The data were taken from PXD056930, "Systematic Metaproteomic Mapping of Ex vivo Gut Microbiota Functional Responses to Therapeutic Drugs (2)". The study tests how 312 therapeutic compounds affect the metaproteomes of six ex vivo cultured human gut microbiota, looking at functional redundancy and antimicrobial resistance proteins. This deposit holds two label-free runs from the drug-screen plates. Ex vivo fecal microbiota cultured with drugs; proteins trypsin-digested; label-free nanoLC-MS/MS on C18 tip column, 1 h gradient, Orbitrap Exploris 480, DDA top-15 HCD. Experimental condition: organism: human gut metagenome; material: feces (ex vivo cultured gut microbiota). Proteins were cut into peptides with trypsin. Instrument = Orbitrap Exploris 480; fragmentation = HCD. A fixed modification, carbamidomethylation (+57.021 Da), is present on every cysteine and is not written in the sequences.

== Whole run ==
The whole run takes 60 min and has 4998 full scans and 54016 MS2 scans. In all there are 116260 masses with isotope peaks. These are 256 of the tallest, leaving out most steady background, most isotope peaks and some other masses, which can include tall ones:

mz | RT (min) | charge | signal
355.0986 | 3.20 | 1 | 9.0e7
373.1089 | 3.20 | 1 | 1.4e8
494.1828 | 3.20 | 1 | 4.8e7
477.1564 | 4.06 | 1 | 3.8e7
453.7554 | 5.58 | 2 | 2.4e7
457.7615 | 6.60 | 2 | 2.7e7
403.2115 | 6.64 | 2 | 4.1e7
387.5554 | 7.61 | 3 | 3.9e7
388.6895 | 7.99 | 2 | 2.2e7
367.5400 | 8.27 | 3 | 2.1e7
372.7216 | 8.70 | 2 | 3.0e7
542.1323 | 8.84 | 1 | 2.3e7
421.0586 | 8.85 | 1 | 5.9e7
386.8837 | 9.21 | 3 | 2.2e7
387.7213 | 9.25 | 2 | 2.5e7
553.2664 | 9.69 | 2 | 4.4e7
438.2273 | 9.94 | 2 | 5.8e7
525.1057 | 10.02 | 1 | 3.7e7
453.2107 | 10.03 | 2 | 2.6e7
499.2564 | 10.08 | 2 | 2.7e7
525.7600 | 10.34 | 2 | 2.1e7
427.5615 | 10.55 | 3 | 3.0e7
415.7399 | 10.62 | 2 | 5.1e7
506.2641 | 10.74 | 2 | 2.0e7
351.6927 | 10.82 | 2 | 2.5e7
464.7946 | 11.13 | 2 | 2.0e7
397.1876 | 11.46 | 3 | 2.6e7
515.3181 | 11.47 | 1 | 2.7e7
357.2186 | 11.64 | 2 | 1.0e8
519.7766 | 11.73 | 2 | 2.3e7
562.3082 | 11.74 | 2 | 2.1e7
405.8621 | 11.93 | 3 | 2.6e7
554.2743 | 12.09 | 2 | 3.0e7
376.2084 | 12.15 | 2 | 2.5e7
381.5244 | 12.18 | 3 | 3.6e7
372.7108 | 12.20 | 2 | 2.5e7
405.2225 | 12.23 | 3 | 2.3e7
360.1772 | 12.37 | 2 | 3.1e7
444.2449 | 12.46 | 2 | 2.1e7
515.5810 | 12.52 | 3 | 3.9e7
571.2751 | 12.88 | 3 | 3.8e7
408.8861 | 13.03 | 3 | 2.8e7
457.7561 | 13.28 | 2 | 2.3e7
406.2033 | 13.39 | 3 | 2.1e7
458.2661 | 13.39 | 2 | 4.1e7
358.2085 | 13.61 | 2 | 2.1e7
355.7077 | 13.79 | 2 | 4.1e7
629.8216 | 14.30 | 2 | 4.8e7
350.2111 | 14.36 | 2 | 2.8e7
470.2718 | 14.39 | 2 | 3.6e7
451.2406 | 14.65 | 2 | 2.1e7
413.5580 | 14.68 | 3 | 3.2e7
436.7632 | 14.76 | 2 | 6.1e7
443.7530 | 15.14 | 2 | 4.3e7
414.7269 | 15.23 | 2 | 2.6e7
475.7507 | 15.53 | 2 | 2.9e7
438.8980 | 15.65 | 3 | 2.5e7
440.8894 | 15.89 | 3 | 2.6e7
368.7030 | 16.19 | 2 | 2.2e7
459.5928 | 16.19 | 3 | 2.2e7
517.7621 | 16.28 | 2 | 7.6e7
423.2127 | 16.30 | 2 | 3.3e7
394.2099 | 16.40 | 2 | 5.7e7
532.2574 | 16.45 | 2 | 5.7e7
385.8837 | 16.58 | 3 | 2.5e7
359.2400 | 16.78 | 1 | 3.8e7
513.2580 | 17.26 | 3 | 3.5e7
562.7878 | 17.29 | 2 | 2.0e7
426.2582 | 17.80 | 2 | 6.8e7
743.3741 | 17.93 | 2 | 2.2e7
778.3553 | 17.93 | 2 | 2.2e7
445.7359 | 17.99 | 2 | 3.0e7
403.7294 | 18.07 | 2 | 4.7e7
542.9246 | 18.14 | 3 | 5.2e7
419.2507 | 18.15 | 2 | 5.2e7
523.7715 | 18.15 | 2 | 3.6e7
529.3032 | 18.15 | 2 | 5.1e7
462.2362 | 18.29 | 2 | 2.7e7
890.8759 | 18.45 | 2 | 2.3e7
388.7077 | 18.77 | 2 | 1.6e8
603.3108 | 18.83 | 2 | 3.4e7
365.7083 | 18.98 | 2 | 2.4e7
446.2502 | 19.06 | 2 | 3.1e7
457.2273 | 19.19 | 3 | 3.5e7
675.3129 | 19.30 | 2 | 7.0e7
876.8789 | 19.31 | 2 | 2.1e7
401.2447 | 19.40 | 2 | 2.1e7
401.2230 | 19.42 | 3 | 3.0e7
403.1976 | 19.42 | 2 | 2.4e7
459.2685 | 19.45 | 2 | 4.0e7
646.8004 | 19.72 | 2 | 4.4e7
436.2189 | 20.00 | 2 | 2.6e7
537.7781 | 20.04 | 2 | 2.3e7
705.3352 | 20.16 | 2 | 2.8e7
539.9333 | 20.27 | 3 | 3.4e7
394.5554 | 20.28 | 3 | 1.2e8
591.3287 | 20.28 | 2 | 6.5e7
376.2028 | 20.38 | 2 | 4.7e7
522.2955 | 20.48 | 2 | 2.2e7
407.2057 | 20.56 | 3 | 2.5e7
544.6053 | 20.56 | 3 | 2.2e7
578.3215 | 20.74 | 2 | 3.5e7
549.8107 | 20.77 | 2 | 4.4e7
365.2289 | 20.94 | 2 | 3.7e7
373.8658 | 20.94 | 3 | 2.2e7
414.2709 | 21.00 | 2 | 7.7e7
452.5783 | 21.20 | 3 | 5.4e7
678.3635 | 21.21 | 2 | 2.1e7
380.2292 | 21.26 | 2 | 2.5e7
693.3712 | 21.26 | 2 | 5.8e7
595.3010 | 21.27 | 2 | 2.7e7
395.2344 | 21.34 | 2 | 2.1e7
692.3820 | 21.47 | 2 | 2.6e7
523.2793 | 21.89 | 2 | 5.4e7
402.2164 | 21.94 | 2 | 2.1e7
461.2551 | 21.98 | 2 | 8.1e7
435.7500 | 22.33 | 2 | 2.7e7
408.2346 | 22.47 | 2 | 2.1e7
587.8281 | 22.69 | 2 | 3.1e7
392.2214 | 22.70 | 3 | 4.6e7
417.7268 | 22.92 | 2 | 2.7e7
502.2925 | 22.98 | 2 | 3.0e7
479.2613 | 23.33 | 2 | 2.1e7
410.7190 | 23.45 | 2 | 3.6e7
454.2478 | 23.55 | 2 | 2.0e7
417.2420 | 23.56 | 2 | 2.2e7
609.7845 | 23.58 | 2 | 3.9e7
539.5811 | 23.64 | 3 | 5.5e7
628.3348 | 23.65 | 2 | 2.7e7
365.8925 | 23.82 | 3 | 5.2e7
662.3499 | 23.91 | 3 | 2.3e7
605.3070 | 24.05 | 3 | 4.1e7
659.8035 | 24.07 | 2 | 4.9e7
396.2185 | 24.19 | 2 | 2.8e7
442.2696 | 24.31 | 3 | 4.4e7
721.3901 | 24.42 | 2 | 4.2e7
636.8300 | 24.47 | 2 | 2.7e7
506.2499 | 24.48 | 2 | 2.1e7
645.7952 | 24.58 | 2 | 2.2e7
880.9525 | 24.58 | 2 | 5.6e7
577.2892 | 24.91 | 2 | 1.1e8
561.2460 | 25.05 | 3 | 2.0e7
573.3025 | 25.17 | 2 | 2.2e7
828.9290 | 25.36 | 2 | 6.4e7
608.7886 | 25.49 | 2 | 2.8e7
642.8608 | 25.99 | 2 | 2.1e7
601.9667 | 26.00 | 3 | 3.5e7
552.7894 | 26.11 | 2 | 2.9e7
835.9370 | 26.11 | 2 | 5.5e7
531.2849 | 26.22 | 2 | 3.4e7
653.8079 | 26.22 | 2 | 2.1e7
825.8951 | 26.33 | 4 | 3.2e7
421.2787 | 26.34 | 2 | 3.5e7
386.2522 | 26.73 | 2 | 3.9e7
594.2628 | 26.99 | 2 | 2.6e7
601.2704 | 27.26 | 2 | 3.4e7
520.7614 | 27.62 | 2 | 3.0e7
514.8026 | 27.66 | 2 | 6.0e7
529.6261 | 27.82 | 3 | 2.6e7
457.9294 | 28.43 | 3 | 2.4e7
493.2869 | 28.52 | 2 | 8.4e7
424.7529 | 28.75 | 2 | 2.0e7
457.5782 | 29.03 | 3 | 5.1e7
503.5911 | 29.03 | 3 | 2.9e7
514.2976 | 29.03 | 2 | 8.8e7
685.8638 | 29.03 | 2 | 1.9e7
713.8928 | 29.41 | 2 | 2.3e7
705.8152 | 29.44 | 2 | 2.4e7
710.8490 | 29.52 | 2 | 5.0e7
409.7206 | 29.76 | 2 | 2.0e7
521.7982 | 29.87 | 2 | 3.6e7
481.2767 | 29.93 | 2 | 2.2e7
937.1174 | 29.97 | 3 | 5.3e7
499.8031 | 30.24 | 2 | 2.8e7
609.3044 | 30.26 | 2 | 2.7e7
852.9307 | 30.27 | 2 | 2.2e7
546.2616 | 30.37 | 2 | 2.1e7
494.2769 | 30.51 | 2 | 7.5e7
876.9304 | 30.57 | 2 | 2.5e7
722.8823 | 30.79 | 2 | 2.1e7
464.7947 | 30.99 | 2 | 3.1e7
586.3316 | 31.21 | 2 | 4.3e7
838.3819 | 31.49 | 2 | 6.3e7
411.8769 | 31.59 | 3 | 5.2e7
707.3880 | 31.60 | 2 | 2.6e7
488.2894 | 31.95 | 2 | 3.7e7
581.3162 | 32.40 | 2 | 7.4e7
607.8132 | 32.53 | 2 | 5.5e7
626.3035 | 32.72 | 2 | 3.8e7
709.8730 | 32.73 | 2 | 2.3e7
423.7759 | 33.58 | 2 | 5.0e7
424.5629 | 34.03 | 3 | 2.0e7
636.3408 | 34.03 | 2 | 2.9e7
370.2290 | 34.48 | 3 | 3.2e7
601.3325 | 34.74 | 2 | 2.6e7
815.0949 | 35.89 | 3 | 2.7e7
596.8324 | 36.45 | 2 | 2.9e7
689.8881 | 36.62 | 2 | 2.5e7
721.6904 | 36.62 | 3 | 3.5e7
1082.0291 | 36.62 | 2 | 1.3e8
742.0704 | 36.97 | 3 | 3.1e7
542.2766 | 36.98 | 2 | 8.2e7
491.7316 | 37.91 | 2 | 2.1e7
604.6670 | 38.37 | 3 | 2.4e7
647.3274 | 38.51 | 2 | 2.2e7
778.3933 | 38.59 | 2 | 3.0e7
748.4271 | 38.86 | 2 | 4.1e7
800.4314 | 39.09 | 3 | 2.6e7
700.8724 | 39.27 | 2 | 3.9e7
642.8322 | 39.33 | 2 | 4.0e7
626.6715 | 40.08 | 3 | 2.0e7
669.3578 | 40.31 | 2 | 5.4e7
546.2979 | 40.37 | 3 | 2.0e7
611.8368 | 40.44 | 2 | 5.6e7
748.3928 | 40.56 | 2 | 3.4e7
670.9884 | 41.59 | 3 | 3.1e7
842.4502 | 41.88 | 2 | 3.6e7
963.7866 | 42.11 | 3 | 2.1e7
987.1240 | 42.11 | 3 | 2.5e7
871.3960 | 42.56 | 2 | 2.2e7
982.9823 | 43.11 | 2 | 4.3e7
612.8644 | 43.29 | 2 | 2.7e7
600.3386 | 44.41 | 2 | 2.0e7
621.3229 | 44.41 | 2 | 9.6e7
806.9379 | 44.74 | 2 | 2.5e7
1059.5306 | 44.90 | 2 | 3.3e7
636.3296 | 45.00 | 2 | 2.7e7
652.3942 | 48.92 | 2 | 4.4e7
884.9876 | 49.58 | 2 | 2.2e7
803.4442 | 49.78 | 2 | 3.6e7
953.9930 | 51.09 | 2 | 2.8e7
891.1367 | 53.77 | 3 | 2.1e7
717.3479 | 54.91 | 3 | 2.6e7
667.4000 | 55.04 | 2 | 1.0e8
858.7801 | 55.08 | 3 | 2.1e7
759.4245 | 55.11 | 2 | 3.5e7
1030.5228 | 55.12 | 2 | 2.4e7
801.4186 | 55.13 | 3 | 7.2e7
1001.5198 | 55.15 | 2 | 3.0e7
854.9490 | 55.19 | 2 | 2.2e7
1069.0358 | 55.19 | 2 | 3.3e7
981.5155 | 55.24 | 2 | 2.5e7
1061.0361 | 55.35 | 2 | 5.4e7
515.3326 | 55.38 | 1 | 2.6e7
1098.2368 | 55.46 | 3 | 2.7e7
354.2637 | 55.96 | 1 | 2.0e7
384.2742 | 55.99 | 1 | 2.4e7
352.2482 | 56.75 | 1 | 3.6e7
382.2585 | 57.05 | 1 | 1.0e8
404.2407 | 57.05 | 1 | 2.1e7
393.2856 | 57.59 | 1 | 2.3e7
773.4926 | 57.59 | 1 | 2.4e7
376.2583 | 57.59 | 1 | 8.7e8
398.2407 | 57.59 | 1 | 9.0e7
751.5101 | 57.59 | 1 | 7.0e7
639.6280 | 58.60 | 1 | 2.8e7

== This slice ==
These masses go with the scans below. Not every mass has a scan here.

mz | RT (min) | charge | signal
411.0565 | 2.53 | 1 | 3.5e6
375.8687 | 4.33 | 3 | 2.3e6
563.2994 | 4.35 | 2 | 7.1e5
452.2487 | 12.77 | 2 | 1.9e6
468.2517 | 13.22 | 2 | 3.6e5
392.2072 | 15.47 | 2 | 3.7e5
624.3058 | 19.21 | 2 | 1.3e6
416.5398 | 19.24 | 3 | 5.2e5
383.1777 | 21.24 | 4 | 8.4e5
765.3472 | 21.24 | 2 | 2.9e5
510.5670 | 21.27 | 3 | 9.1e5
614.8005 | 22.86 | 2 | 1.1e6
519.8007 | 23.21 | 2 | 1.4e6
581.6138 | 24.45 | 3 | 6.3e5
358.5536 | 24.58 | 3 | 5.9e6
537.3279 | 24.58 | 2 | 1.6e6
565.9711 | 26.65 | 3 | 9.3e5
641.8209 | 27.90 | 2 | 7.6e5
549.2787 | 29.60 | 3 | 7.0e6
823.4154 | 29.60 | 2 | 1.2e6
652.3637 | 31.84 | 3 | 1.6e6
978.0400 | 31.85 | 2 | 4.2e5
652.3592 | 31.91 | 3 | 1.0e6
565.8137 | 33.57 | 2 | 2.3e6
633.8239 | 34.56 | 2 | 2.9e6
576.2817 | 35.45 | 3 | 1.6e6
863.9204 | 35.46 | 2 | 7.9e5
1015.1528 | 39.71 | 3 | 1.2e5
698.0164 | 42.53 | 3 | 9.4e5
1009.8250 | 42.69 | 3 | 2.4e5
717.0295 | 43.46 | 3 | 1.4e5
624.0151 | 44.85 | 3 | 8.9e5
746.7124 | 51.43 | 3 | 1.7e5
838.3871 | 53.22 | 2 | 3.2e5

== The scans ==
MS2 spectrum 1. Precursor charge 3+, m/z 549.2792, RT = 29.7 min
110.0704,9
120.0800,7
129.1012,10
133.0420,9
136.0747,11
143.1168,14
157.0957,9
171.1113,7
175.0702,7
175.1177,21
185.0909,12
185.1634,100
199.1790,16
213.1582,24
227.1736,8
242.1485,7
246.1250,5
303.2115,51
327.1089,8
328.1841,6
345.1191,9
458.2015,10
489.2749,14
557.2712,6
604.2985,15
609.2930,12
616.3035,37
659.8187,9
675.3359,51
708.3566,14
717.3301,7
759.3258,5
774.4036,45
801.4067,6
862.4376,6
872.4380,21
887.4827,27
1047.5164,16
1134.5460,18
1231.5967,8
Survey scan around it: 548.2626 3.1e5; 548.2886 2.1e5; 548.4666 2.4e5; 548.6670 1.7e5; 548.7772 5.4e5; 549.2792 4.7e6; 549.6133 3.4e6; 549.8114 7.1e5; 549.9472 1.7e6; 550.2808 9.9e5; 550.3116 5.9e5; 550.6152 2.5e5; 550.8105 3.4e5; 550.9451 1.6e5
Call: LVDSPSCLVADADKR - firm
Assigned peaks: y1 +R at 175.12, y2 +K at 303.21, y4 +AD at 489.27, y5 +D at 604.30, y6 +A at 675.34, y7 +V at 774.40, y8 +L at 887.48, y9 +C at 1047.52, y10 +S at 1134.55, y11 +P at 1231.60, y11(2+) at 616.30, y12(2+) +S at 659.82, y13(2+) +D at 717.33, b2 +LV at 213.16, b3 +D at 328.18, b7 at 759.33, a2 at 185.16, int VA-28 at 143.12, int SP-28 at 157.10, int VA at 171.11, int SP at 185.09, int PSC-18 at 327.11, int PSC at 345.12, int PSCL at 458.20, int PSCLV at 557.27, imm. C(cam) at 133.04

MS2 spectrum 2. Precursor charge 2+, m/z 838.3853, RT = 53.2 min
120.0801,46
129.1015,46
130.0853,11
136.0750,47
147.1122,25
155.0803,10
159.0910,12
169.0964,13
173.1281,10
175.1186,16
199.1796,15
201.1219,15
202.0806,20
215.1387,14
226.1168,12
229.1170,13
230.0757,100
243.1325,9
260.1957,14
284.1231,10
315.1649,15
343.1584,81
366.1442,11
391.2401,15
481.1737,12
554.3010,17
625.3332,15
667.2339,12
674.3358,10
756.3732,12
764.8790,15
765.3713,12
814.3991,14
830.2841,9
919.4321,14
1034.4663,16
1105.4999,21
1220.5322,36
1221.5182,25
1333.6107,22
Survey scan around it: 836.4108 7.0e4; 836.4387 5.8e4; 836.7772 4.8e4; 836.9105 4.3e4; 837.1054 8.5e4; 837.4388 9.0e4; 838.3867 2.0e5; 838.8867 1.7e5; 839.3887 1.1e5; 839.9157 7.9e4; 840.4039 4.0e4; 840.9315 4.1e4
Call: NDLLDADYMAYMLK - firm
Assigned peaks: y1 +K at 147.11, y2 +L at 260.20, y3 +M at 391.24, y4 +Y at 554.30, y5 +A at 625.33, y6 +M at 756.37, y7 +Y at 919.43, y8 +D at 1034.47, y9 +A at 1105.50, y10 +D at 1220.53, y11 +L at 1333.61, b2 +ND at 230.08, b3 +L at 343.16, y1-18 at 129.10, y1-17 at 130.09, a2 at 202.08, a3 at 315.16, int DL-28 at 201.12, int DL at 229.12, int YMA at 366.14, int ADYM at 481.17, imm. Y at 136.08

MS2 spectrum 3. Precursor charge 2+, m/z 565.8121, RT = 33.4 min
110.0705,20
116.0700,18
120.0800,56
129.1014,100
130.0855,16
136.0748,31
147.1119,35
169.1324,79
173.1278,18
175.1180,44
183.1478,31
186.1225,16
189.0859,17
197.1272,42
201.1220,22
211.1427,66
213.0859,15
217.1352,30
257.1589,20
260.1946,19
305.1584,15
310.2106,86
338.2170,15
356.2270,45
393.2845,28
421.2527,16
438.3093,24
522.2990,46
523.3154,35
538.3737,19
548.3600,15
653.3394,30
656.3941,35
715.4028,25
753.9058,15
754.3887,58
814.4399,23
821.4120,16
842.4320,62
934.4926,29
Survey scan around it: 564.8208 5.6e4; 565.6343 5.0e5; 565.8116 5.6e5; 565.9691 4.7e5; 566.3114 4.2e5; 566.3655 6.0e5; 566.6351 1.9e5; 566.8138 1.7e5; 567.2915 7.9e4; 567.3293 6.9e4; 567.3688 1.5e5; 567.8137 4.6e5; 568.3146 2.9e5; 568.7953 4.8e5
Call: PVINNFADLK - good
Assigned peaks: y1 +K at 147.11, y2 +L at 260.19, y7 at 821.41, y8 +I at 934.49, b2 +PV at 197.13, b3 +I at 310.21, y1-18 at 129.10, y1-17 at 130.09, a2 at 169.13, imm. F at 120.08

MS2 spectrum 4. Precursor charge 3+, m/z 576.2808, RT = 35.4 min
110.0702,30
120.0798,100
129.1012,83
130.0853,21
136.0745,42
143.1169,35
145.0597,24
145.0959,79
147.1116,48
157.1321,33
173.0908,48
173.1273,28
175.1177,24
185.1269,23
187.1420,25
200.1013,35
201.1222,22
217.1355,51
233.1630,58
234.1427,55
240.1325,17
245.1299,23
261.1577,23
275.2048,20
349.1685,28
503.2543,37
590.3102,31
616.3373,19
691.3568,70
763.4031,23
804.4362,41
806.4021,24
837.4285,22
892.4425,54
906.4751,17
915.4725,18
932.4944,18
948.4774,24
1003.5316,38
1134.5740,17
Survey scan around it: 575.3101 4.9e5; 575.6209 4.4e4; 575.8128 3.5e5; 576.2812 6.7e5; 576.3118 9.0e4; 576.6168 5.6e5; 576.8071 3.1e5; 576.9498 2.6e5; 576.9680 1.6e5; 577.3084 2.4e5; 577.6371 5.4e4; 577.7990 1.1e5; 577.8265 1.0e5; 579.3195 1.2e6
Call: SGTEAFMAQLTGEEKK - firm
Assigned peaks: y1 +K at 147.11, y2 +K at 275.20, y5 +GEE at 590.31, y6 +T at 691.36, y7 +L at 804.44, y8 +Q at 932.49, y9 +A at 1003.53, y10 +M at 1134.57, b2 +SG at 145.06, y1-18 at 129.10, y1-17 at 130.09, y8-17 at 915.47, imm. F at 120.08

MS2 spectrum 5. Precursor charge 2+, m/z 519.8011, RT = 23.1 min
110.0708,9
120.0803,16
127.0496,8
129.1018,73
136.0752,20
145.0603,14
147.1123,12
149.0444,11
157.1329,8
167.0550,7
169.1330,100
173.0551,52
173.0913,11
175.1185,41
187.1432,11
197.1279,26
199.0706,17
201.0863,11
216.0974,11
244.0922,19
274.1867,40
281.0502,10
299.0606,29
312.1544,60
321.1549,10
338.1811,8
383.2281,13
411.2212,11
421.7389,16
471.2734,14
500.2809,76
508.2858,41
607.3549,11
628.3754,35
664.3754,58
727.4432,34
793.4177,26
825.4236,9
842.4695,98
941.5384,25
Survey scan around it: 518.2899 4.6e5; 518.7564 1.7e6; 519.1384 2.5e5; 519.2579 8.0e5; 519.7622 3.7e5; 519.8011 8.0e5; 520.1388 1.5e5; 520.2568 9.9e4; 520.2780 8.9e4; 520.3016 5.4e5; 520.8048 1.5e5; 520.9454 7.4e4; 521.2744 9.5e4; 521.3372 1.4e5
Call: PVDVKPEVR - firm
Assigned peaks: y1 +R at 175.12, y2 +V at 274.19, y4 +PE at 500.28, y5 +K at 628.38, y6 +V at 727.44, y7 +D at 842.47, y7(2+) at 421.74, y8 +V at 941.54, y8(2+) at 471.27, b2 +PV at 197.13, b3 +D at 312.15, b4 +V at 411.22, a2 at 169.13, a4 at 383.23

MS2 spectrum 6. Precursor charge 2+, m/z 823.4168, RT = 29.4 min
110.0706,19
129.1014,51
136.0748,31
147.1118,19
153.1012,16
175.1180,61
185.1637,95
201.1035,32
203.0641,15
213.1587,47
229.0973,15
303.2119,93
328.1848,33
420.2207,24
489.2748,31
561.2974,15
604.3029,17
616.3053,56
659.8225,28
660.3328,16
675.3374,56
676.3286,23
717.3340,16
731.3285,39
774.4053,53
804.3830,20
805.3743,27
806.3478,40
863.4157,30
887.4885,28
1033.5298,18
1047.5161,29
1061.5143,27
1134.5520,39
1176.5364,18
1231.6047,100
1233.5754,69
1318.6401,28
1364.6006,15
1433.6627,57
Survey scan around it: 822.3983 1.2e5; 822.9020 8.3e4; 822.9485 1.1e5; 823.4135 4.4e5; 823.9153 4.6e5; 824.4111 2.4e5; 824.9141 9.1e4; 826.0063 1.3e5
Same neutral mass as scan 1, at another charge and at about the same time. Recurring here: that scan's y7, y8, y9, y10, y11, y11(2+), y12(2+) and y13(2+).
Call: LVDSPSCLVADADKR - firm
Assigned peaks: y1 +R at 175.12, y2 +K at 303.21, y4 +AD at 489.27, y5 +D at 604.30, y6 +A at 675.34, y7 +V at 774.41, y8 +L at 887.49, y9 +C at 1047.52, y10 +S at 1134.55, y11 +P at 1231.60, y11(2+) at 616.31, y12 +S at 1318.64, y12(2+) at 659.82, y13 +D at 1433.66, y13(2+) at 717.33, b2 +LV at 213.16, b3 +D at 328.18, a2 at 185.16, int DS at 203.06

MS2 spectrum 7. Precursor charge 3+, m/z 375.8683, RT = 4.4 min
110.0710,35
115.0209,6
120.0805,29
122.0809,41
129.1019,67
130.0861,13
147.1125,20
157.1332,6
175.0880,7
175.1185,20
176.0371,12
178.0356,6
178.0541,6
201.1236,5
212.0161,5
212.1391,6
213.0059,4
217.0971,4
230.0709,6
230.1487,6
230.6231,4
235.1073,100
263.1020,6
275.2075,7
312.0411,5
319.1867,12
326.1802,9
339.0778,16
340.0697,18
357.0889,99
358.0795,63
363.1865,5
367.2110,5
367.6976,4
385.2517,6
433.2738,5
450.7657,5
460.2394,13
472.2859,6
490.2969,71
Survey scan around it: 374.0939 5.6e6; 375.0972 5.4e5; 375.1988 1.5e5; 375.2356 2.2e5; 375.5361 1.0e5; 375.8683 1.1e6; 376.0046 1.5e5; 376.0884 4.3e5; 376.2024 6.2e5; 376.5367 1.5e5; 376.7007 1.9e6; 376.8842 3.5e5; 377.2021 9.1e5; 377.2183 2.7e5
Call: KLASEHPSEK - good
Assigned peaks: y1 +K at 147.11, y3 +SE at 363.19, y4 +P at 460.24, y4(2+) at 230.62, y1-18 at 129.10, y1-17 at 130.09, imm. H at 110.07

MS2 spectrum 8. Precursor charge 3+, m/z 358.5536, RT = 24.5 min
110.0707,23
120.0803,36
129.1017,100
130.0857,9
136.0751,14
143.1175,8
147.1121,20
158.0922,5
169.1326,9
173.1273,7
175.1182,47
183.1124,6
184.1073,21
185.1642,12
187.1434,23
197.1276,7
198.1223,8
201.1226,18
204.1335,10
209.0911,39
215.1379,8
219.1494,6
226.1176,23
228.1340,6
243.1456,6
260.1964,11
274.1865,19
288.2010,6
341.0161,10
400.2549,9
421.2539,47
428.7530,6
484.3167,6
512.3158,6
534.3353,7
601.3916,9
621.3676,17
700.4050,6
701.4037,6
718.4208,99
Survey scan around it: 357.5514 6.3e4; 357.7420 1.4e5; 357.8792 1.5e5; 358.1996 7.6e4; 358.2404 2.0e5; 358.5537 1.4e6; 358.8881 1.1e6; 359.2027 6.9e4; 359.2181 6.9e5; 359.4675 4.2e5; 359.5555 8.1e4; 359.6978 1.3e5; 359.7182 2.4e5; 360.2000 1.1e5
Call: LNKPSIFVR - firm
Assigned peaks: y1 +R at 175.12, y2 +V at 274.19, y3 +F at 421.25, y4 +I at 534.34, y5 +S at 621.37, y6 +P at 718.42, b2 +LN at 228.13, y1-17 at 158.09, y6-18 at 700.41, int SI-28 at 173.13, int SI-18 at 183.11, int SI at 201.12, int NK at 243.15, imm. F at 120.08

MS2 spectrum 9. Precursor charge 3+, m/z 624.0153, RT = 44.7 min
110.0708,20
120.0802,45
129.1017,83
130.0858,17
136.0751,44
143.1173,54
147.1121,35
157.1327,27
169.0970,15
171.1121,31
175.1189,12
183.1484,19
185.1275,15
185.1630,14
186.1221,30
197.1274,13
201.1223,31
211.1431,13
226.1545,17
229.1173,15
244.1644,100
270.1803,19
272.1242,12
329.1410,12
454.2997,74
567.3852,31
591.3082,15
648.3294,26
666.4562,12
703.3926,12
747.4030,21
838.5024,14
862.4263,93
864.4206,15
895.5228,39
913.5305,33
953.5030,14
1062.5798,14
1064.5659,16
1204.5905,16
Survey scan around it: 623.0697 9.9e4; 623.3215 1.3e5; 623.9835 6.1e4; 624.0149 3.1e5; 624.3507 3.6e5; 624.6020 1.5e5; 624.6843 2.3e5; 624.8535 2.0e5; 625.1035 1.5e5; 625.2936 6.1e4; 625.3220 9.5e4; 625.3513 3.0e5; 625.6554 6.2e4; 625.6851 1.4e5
Call: no reliable match

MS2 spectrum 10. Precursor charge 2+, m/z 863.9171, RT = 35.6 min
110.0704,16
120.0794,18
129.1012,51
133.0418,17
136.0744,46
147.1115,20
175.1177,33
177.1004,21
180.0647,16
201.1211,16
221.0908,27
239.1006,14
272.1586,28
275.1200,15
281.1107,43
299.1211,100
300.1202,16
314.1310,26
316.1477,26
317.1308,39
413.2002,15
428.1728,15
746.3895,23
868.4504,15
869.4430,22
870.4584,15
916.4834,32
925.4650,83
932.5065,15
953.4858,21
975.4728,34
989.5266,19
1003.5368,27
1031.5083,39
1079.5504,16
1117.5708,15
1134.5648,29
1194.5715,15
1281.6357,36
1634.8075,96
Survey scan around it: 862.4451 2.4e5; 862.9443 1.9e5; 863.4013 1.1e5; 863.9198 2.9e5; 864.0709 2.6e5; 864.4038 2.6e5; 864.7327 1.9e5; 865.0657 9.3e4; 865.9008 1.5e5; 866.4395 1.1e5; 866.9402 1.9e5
Same neutral mass as scan 4, in a different charge state and at about the same time. Recurring here: scan 4's y1, y8, y9 and y10.
Call: SGTEAFMAQLTGEEKK - good
Assigned peaks: y1 +K at 147.11, y8 at 932.51, y9 +A at 1003.54, y10 +M at 1134.56, y11 +F at 1281.64, y1-18 at 129.10, y10-17 at 1117.57, b5-18 at 428.17, imm. F at 120.08

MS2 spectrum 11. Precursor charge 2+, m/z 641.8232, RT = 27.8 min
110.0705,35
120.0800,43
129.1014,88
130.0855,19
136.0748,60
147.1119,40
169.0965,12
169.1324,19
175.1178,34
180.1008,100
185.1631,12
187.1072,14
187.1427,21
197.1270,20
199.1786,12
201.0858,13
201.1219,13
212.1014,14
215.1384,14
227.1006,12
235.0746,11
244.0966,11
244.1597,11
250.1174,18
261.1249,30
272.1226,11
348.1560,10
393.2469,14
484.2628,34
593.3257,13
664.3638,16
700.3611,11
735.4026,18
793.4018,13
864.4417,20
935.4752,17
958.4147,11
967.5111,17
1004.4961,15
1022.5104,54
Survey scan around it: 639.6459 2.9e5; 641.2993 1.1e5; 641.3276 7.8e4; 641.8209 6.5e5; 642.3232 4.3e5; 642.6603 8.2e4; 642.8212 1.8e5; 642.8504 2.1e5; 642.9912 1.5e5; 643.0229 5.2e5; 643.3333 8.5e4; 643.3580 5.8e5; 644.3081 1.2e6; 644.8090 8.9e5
Call: IM[+15.9949]SAEAAAEFVK - firm
Assigned peaks: y1 +K at 147.11, y3 +FV at 393.25, y5 +AE at 593.33, y6 +A at 664.36, y7 +A at 735.40, y8 +E at 864.44, y9 +A at 935.48, y10 +S at 1022.51, b2 +IM[+15.9949] at 261.12, b3 +S at 348.16, y1-18 at 129.10, y1-17 at 130.09, y10-18 at 1004.50, b2-64 at 197.13, int AEA at 272.12, imm. F at 120.08

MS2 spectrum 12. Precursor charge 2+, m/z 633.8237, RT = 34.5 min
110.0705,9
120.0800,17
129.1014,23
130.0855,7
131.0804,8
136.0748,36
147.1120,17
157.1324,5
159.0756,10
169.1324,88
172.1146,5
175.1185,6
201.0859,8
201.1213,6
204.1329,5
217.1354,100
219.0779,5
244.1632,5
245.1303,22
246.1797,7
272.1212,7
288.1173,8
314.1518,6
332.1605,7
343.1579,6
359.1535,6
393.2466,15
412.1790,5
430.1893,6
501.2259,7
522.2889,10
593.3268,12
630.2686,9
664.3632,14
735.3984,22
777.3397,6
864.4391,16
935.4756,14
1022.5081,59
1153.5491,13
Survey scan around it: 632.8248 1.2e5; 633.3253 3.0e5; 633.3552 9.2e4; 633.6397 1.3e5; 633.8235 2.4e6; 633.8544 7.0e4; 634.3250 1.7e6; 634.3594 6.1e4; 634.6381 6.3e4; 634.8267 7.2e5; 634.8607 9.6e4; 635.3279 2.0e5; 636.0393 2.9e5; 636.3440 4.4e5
Compared with scan 11, the neutral mass is about 16.00 Da lighter. The peaks in common include that scan's y1, y3, y5, y6, y7, y8, y9 and y10. Shifted by that mass: scan 11's b2 to 245.13, b3 to 332.16.
Call: IMSAEAAAEFVK - firm
Assigned peaks: y1 +K at 147.11, y2 +V at 246.18, y3 +F at 393.25, y4 +E at 522.29, y5 +A at 593.33, y6 +A at 664.36, y7 +A at 735.40, y8 +E at 864.44, y9 +A at 935.48, y10 +S at 1022.51, y11 +M at 1153.55, b2 +IM at 245.13, b3 +S at 332.16, y1-18 at 129.10, y1-17 at 130.09, b3-18 at 314.15, a2 at 217.14, int SA-28 at 131.08, int SA at 159.08, int AE at 201.09, int MS at 219.08, int AEA at 272.12, int SAE at 288.12, int AEAA at 343.16, int SAEA at 359.15, imm. F at 120.08

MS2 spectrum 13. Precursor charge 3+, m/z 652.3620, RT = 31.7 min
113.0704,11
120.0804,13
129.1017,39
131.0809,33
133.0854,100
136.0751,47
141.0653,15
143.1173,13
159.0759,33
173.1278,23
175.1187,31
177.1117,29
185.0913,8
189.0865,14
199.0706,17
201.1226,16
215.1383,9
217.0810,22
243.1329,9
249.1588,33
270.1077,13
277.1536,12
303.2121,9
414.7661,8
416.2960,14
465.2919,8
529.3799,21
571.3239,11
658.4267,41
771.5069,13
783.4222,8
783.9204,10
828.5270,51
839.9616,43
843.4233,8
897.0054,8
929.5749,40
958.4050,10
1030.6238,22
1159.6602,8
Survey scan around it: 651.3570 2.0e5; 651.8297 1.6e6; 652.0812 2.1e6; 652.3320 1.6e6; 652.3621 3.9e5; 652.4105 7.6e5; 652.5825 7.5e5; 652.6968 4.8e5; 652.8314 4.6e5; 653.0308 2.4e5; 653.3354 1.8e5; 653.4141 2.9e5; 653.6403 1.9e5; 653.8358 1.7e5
Call: YIILRPQEVANSPEVAR - good
Assigned peaks: y1 +R at 175.12, y5 at 571.32, y8 +ANS at 843.42, y14(2+) at 783.42, y15(2+) +I at 839.96, b2 +YI at 277.15, a2 at 249.16, imm. Y at 136.08, y14(2+) 13C at 783.92

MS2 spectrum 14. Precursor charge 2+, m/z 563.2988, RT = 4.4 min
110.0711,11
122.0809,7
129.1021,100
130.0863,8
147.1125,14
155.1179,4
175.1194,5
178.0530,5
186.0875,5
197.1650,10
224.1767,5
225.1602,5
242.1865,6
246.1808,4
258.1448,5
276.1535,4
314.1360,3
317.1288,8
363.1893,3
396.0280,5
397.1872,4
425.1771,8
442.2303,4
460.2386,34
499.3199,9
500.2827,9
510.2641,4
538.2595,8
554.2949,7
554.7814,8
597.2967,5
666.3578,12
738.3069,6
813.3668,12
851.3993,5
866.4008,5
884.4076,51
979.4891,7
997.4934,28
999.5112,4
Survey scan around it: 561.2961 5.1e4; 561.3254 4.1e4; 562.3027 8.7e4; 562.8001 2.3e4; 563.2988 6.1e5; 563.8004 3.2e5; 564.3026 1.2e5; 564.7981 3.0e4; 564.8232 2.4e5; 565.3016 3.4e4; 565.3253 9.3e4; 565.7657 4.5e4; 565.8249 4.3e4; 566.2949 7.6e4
The same neutral mass as scan 7, at another charge and at about the same time. Shared peaks include scan 7's y1, y3 and y4.
Call: KLASEHPSEK - firm
Assigned peaks: y1 +K at 147.11, y2 +E at 276.15, y3 +S at 363.19, y4 +P at 460.24, y5 +H at 597.30, y7 +SE at 813.37, y8 +A at 884.41, y9 +L at 997.49, b2 +KL at 242.19, b6 at 666.36, b9 +PSE at 979.49, y1-18 at 129.10, y1-17 at 130.09, y2-18 at 258.14, y4-18 at 442.23, y8-18 at 866.40, b2-18 at 224.18, b2-17 at 225.16, precursor-18(2+) at 554.29, precursor-17(2+) at 554.78, int PSE at 314.14, int ASEH at 425.18, imm. H at 110.07

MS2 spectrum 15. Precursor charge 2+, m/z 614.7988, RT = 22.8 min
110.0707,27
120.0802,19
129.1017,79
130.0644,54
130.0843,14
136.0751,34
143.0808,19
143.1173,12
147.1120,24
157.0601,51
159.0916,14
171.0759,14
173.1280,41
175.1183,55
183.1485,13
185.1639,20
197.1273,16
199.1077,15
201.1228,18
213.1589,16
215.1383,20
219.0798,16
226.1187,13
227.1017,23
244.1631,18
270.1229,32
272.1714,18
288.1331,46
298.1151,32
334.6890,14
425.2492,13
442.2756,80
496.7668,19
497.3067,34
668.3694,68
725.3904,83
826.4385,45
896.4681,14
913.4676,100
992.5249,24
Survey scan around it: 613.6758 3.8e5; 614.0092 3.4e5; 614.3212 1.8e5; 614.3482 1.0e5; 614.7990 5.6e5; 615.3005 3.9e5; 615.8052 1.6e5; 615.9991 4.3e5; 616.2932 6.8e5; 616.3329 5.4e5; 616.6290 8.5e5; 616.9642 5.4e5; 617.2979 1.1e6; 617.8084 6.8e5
Call: EWSTGPEPAVR - firm
Assigned peaks: y1 +R at 175.12, y4 +PAV at 442.28, y6 +PE at 668.37, y6(2+) at 334.69, y7 +G at 725.39, y8 +T at 826.44, y9 +S at 913.47, y4-17 at 425.25, b2-18 at 298.12, a2 at 288.13, int PE-28 at 199.11, int PE at 227.10, imm. W at 159.09

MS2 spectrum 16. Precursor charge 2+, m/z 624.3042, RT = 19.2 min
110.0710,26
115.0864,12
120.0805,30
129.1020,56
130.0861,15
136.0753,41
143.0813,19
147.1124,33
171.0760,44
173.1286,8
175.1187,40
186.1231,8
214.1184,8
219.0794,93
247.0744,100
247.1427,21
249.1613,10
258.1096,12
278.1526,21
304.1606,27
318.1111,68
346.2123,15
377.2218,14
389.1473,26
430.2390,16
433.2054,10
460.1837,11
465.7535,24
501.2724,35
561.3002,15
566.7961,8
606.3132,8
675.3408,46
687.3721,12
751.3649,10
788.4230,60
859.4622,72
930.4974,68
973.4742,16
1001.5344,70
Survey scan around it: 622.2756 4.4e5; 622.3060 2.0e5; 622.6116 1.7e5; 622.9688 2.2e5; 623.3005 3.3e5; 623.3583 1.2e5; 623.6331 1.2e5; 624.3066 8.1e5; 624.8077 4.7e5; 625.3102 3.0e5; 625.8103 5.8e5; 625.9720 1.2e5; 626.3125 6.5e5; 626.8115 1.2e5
Call: DMAAALNKEER - firm
Assigned peaks: y1 +R at 175.12, y2 +E at 304.16, y3 +E at 433.21, y4 +K at 561.30, y5 +N at 675.34, y6 +L at 788.42, y7 +A at 859.46, y7(2+) at 430.24, y8 +A at 930.50, y8(2+) at 465.75, y9 +A at 1001.53, y9(2+) at 501.27, y10(2+) +M at 566.80, b2 +DM at 247.07, b3 +A at 318.11, b4 +A at 389.15, b5 +A at 460.18, a2 at 219.08, int AA-28 at 115.09, int AA at 143.08, int AAA at 214.12

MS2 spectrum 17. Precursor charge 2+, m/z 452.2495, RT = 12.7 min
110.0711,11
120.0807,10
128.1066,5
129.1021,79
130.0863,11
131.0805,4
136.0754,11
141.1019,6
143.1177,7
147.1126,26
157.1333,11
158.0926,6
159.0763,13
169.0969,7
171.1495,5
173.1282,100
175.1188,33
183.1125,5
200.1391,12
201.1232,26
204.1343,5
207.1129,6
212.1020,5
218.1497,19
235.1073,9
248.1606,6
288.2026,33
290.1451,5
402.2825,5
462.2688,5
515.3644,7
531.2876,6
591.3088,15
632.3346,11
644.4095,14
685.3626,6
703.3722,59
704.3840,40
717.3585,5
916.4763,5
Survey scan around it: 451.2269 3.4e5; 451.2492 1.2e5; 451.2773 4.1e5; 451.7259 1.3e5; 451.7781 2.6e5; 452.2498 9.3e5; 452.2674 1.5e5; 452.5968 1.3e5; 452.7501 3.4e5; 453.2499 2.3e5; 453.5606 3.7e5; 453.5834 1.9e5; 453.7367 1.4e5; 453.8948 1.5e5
Call: TVATQDLR - firm
Assigned peaks: y1 +R at 175.12, y2 +L at 288.20, y4 +QD at 531.29, y5 +T at 632.33, y6 +A at 703.37, b2 +TV at 201.12, y1-17 at 158.09, y6-18 at 685.36, b2-18 at 183.11, a2 at 173.13

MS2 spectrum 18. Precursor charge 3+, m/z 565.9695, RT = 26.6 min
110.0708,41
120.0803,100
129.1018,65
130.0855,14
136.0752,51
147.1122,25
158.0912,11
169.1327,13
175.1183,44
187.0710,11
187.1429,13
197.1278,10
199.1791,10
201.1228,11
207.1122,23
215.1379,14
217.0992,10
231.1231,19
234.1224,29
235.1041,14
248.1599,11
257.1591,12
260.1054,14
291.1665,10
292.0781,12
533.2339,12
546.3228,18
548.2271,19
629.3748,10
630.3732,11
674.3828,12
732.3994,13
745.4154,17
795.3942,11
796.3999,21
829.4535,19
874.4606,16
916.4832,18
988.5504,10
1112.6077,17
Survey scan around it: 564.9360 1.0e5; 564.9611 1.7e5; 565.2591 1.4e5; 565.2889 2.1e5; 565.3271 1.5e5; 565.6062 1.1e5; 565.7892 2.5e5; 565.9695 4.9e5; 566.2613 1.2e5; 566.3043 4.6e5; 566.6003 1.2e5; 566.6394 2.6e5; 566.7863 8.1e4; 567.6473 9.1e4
Call: NFGKHPVSPWGLQTK - firm
Assigned peaks: y1 +K at 147.11, y2 +T at 248.16, y5 +GLQ at 546.32, y6 +W at 732.40, y7 +P at 829.45, y8 +S at 916.48, y10 +PV at 1112.61, y1-18 at 129.10, y1-17 at 130.09, a2 at 234.12, imm. H at 110.07, imm. F at 120.08

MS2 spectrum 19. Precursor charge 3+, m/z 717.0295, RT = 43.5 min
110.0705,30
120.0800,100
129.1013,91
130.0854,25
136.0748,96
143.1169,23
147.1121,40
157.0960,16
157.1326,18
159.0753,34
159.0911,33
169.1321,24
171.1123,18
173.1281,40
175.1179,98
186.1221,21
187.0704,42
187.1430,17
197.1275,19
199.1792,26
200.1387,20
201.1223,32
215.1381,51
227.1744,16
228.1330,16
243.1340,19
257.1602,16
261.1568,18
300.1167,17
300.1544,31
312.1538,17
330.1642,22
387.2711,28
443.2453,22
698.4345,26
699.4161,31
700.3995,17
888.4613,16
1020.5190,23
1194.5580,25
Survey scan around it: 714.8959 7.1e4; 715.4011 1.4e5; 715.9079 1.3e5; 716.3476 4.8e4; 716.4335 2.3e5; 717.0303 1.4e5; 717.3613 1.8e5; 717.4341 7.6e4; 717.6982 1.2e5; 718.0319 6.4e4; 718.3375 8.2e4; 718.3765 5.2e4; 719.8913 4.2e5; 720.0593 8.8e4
Call: DALLENVTVDADGKIDFADK - tentative
Assigned peaks: y1 +K at 147.11, y11 at 1194.56, b2 +DA at 187.07, b3 +L at 300.15, y1-18 at 129.10, y1-17 at 130.09, a2 at 159.08, imm. F at 120.08

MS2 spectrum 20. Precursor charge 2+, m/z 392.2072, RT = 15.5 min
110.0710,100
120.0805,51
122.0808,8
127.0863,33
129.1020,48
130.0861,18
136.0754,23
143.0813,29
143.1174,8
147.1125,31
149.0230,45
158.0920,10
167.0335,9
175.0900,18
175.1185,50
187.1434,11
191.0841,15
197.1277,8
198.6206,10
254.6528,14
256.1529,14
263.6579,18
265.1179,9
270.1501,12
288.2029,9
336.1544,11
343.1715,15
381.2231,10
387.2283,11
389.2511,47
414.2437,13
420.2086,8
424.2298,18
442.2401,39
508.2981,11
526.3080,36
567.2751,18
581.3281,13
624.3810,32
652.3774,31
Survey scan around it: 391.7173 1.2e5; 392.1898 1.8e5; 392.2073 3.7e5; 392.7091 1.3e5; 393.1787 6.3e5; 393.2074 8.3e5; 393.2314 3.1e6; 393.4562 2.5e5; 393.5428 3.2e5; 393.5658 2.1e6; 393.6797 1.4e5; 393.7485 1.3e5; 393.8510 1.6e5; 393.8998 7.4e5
Call: MATYIGK - tentative / MASIFSK - speculative
Assigned peaks for the first candidate: y1 +K at 147.11, y5 at 581.33, y6 +A at 652.38, y1-18 at 129.10, y1-17 at 130.09, a2 at 175.09, imm. Y at 136.08

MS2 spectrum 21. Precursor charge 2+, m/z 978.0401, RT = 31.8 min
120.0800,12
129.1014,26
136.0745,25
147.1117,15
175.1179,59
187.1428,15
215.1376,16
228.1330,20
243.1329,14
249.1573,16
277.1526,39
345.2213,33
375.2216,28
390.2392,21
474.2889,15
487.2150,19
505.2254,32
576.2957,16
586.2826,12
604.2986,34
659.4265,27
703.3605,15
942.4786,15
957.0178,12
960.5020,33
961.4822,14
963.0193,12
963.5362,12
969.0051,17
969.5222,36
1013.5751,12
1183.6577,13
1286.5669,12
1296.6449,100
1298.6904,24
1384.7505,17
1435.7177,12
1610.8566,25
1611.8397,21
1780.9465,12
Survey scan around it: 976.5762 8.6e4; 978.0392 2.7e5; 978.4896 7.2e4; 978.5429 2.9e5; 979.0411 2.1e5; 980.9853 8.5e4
Call: YIILRPQEVANSPEVAR - good
Assigned peaks: y1 +R at 175.12, y3 +VA at 345.22, y12 at 1296.64, b2 +YI at 277.15, b3 +I at 390.24, b5 +LR at 659.43, b8 +PQE at 1013.58, b12 at 1384.75, b14 +PE at 1610.86, b16 +VA at 1780.95, y13-17 at 1435.72, a2 at 249.16, precursor-17(2+) at 969.52, imm. Y at 136.07

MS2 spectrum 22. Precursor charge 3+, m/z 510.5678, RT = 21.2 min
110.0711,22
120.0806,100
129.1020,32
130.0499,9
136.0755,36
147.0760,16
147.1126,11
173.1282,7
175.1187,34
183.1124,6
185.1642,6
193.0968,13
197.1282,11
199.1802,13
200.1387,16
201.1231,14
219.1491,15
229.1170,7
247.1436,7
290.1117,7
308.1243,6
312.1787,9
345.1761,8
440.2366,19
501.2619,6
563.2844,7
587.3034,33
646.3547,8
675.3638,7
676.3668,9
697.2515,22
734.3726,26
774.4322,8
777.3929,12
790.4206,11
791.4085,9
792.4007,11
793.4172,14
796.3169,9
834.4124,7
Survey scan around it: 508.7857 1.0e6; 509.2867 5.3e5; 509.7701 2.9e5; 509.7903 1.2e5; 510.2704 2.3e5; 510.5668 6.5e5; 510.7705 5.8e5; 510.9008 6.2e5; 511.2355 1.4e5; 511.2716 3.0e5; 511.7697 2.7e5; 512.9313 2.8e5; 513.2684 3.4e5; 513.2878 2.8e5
Call: GSHENGDVFFQHR - firm
Assigned peaks: y1 +R at 175.12, y2 +H at 312.18, y3 +Q at 440.24, y4 +F at 587.30, y5 +F at 734.37, b7 at 697.25, b8 +V at 796.32, int VF-28 at 219.15, int VF at 247.14, imm. H at 110.07, imm. F at 120.08

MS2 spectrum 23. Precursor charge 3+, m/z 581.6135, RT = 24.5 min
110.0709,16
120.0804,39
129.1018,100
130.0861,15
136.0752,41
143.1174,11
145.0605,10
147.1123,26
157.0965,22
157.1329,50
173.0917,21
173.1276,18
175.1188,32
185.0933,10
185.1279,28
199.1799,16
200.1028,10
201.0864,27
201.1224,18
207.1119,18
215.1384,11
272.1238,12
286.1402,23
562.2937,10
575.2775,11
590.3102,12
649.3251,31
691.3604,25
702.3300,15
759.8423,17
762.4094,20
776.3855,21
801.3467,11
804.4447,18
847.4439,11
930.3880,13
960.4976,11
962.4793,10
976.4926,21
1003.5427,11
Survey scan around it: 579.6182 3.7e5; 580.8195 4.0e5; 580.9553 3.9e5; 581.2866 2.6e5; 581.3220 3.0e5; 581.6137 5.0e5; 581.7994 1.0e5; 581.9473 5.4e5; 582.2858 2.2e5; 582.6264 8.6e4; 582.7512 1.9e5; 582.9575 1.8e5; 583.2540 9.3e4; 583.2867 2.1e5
Relative to scan 4, the neutral mass is about 16.00 Da heavier. The peaks in common include scan 4's b2, y1, y5, y6, y7 and y9.
Call: SGTEAFM[+15.9949]AQLTGEEKK - good
Assigned peaks: y1 +K at 147.11, y5 at 590.31, y6 +T at 691.36, y7 +L at 804.44, y9 +AQ at 1003.54, y11(2+) +FM[+15.9949] at 649.33, b2 +SG at 145.06, y1-18 at 129.10, y1-17 at 130.09, imm. F at 120.08

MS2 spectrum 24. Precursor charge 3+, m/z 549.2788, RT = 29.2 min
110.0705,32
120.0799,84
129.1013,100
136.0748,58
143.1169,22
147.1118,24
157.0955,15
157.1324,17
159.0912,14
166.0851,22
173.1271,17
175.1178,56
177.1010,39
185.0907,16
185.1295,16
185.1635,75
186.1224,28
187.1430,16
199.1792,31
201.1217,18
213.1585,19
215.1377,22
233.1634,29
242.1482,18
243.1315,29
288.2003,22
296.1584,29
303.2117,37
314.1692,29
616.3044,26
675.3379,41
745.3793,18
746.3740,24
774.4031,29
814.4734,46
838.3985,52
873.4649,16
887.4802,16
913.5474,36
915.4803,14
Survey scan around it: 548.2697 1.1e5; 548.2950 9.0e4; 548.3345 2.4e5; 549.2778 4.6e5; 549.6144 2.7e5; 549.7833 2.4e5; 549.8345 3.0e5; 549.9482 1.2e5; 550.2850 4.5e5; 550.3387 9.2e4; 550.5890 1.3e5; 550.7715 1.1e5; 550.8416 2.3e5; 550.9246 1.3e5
Same precursor as scan 1. Shared peaks include that scan's b2, y1, y2, y6, y7, y8 and y11(2+).
Call: LVDSPSCLVADADKR - firm
Assigned peaks: y1 +R at 175.12, y2 +K at 303.21, y6 at 675.34, y7 +V at 774.40, y8 +L at 887.48, y11(2+) +PSC at 616.30, b2 +LV at 213.16, a2 at 185.16

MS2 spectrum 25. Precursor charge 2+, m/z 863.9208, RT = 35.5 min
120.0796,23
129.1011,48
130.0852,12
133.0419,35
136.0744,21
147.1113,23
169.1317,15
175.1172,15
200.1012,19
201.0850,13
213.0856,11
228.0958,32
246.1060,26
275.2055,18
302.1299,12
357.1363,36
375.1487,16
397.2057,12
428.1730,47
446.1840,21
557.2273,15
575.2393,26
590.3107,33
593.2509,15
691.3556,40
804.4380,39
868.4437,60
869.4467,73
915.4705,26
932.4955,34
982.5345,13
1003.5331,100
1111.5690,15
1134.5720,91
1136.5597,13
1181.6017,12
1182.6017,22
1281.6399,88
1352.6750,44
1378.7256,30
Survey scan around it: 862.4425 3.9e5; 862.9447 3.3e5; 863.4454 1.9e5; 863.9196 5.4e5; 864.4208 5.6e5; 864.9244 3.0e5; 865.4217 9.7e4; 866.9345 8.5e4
The same neutral mass as scan 4, in a different charge state and at about the same time. The peaks in common include scan 4's y1, y2, y5, y6, y7, y8, y9 and y10.
Call: SGTEAFMAQLTGEEKK - firm
Assigned peaks: y1 +K at 147.11, y2 +K at 275.21, y5 +GEE at 590.31, y6 +T at 691.36, y7 +L at 804.44, y8 +Q at 932.50, y9 +A at 1003.53, y10 +M at 1134.57, y11 +F at 1281.64, y12 +A at 1352.68, b3 +SGT at 246.11, b4 +E at 375.15, b5 +A at 446.18, b6 +F at 593.25, y1-18 at 129.10, y1-17 at 130.09, y8-17 at 915.47, b3-18 at 228.10, b4-18 at 357.14, b5-18 at 428.17, b6-18 at 575.24, int AQ at 200.10, int EA at 201.09, int TEA at 302.13, imm. F at 120.08

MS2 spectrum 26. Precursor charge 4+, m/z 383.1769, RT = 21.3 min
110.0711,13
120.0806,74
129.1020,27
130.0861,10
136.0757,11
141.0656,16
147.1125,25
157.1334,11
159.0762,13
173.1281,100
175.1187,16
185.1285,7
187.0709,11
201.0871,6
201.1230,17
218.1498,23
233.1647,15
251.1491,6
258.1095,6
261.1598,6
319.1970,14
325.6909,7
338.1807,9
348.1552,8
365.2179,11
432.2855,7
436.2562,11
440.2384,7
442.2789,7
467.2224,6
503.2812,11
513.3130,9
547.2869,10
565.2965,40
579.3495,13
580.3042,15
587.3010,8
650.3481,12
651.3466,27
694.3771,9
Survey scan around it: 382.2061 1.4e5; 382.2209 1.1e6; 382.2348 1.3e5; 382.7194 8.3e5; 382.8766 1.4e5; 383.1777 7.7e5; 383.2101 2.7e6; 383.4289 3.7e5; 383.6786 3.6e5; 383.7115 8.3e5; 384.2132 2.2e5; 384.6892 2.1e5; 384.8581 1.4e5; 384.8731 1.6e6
The same neutral mass as scan 22, at another charge and at about the same time. The peaks in common include scan 22's y1, y3 and y4.
Call: GSHENGDVFFQHR - good
Assigned peaks: y1 +R at 175.12, y3 +QH at 440.24, y4 +F at 587.30, imm. H at 110.07, imm. F at 120.08

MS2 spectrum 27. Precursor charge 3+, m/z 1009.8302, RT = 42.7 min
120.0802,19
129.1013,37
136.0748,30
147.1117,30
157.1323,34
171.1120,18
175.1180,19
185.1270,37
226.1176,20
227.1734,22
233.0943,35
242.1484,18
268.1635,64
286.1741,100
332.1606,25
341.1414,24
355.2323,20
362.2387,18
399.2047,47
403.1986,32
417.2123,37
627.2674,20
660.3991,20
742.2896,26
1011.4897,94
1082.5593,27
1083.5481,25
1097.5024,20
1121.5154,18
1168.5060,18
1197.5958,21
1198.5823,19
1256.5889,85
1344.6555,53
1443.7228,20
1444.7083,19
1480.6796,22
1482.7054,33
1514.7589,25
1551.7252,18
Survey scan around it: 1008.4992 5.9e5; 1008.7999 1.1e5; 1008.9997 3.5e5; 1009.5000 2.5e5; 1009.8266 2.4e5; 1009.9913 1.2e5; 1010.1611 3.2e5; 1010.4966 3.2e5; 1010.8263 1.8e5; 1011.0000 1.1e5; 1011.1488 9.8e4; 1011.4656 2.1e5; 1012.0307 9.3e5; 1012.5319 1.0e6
Call: AITMVPQDSQADQQAVFDYCVANISKK - good
Assigned peaks: y1 +K at 147.11, y3 +SK at 362.24, y6 +ANI at 660.40, y9 +YCV at 1082.56, y10 +D at 1197.60, y11 +F at 1344.66, y12 +V at 1443.72, y13 +A at 1514.76, y22(2+) at 1256.59, b2 +AI at 185.13, b3 +T at 286.17, b4 +M at 417.21, y1-18 at 129.10, b3-18 at 268.16, b4-18 at 399.20, a2 at 157.13, int AV at 171.11, int PQ at 226.12, int TM at 233.09, int TMV at 332.16, int PQD at 341.14, int PQDSQA at 627.27, imm. F at 120.08, imm. Y at 136.07

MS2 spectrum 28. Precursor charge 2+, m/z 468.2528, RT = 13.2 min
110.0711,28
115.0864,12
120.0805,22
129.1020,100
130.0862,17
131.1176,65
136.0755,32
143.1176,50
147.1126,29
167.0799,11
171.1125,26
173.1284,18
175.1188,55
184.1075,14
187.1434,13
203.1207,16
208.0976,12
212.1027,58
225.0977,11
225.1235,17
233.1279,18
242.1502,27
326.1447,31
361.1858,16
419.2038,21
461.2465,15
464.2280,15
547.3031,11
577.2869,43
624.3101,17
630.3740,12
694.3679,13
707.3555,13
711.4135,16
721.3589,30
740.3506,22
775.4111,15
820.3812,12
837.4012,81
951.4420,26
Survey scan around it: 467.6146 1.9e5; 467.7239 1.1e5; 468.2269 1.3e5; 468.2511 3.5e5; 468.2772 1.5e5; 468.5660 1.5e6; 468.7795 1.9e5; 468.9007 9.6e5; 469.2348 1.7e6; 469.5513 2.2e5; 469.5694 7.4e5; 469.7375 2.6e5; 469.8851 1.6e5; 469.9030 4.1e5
Call: LTPYQSAR - fair
Assigned peaks: y1 +R at 175.12, y4 +QSA at 461.25, y5 +Y at 624.31, y6 +P at 721.36, y6(2+) at 361.19, a2 at 187.14, imm. Y at 136.08

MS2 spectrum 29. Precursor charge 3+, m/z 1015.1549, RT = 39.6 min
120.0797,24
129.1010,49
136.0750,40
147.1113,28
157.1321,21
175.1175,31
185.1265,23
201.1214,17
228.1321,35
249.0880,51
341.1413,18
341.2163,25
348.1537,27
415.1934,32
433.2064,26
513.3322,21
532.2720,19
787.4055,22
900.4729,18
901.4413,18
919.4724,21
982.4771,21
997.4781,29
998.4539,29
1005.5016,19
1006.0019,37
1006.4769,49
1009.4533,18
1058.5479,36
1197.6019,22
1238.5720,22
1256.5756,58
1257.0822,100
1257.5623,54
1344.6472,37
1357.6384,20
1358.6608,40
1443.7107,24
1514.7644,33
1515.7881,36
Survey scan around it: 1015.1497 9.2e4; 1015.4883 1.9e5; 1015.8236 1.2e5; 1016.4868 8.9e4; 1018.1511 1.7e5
Against scan 27, the neutral mass is about 15.97 Da heavier. Recurring here: scan 27's b2, y1, y11, y12, y13 and y22(2+).
Call: AITM[+15.9949]VPQDSQADQQAVFDYCVANISKK - good
Assigned peaks: y1 +K at 147.11, y11 at 1344.65, y12 +V at 1443.71, y13 +A at 1514.76, y22(2+) at 1256.58, b2 +AI at 185.13, b4 +TM[+15.9949] at 433.21, b5 +V at 532.27, y1-18 at 129.10, b4-18 at 415.19, a2 at 157.13, precursor-17(3+) at 1009.45, int PQD at 341.14, int TM[+15.9949]V at 348.15, imm. F at 120.08, imm. Y at 136.08, y22(2+) 13C at 1257.08

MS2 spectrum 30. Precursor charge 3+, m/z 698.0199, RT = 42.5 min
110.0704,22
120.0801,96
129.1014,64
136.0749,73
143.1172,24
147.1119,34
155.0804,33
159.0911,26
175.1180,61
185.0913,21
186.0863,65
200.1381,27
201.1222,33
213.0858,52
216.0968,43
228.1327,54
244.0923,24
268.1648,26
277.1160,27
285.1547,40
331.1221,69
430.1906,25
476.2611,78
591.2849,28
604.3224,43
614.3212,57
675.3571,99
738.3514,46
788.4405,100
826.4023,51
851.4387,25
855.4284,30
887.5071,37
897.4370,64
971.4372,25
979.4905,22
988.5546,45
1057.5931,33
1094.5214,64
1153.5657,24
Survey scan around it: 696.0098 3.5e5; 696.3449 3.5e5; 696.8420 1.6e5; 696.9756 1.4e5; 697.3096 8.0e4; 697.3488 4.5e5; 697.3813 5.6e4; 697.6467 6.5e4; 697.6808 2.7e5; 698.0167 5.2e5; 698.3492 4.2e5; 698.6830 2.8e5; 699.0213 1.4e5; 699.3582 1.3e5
Call: TNDVAGDGTTTATVLAQAMVR - firm
Assigned peaks: y1 +R at 175.12, y4 +AMV at 476.26, y5 +Q at 604.32, y6 +A at 675.36, y7 +L at 788.44, y8 +V at 887.51, y9 +T at 988.55, b2 +TN at 216.10, b3 +D at 331.12, b4 +V at 430.19, int VAG at 228.13, int AGD at 244.09

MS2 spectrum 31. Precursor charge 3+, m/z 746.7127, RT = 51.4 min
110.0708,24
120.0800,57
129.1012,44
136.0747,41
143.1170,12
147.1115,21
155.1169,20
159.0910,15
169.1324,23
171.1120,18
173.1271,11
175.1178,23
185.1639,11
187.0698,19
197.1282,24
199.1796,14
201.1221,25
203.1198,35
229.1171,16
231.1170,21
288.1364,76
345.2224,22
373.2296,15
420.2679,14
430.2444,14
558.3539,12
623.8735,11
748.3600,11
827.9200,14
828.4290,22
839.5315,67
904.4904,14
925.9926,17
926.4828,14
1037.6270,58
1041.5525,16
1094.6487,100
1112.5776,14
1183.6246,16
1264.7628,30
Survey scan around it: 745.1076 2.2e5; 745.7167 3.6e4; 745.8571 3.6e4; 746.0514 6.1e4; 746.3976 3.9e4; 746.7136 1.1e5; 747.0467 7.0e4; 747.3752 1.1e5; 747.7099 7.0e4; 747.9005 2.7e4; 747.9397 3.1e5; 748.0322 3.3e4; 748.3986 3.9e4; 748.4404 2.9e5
Call: ADNSPVTAADIAAHTVIMDGLR - good
Assigned peaks: y1 +R at 175.12, y3 +GL at 345.22, y8 at 904.49, y9 +H at 1041.55, y10 +A at 1112.58, y11 +A at 1183.62, y16(2+) at 827.92, y18(2+) +PV at 925.99, b2 +AD at 187.07, imm. H at 110.07, y16(2+) 13C at 828.43

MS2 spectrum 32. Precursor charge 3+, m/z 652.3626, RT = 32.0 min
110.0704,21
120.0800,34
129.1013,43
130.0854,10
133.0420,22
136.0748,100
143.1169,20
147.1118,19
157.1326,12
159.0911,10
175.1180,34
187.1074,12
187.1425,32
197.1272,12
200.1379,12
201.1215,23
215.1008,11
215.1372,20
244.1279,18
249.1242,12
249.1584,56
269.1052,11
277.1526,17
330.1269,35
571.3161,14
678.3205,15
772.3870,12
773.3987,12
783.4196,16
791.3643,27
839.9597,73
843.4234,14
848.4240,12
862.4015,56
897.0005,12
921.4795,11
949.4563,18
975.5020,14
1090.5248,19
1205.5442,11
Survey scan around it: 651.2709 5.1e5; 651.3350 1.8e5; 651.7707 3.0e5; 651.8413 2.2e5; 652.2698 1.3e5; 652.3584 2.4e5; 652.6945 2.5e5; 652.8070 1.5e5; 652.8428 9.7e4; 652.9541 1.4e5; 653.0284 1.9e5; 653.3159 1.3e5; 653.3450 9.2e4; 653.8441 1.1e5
Same precursor as scan 13 and at about the same time. Shared peaks include that scan's b2, y1, y5, y8, y14(2+) and y15(2+).
Call: YIILRPQEVANSPEVAR - good
Assigned peaks: y1 +R at 175.12, y5 at 571.32, y7 +NS at 772.39, y8 +A at 843.42, y14(2+) at 783.42, y15(2+) +I at 839.96, b2 +YI at 277.15, a2 at 249.16, imm. Y at 136.07

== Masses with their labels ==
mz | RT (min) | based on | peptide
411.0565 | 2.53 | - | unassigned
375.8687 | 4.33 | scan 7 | KLASEHPSEK
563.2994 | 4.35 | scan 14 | KLASEHPSEK
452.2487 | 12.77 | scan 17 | TVATQDLR
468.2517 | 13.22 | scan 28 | LTPYQSAR (uncertain)
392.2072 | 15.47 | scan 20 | MATYIGK (uncertain)
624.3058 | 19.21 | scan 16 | DMAAALNKEER
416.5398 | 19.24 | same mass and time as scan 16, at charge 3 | DMAAALNKEER
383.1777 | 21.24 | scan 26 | GSHENGDVFFQHR
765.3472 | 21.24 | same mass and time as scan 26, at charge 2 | GSHENGDVFFQHR
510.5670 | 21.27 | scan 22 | GSHENGDVFFQHR
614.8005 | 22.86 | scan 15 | EWSTGPEPAVR
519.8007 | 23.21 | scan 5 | PVDVKPEVR
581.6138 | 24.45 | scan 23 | SGTEAFM[+15.9949]AQLTGEEKK
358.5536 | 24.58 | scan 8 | LNKPSIFVR
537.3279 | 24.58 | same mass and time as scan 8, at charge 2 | LNKPSIFVR
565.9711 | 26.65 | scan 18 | NFGKHPVSPWGLQTK
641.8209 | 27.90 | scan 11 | IM[+15.9949]SAEAAAEFVK
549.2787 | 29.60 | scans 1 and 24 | LVDSPSCLVADADKR
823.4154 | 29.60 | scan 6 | LVDSPSCLVADADKR
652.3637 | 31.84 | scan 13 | YIILRPQEVANSPEVAR
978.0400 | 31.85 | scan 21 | YIILRPQEVANSPEVAR
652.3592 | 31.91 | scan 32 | YIILRPQEVANSPEVAR
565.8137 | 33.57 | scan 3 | PVINNFADLK
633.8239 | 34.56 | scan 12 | IMSAEAAAEFVK
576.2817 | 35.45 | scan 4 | SGTEAFMAQLTGEEKK
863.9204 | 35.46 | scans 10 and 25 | SGTEAFMAQLTGEEKK
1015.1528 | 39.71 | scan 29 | AITM[+15.9949]VPQDSQADQQAVFDYCVANISKK
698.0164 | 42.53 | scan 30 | TNDVAGDGTTTATVLAQAMVR
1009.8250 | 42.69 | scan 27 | AITMVPQDSQADQQAVFDYCVANISKK
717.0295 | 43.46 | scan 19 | DALLENVTVDADGKIDFADK (uncertain)
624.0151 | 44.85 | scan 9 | unassigned
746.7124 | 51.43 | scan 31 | ADNSPVTAADIAAHTVIMDGLR
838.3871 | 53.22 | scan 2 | NDLLDADYMAYMLK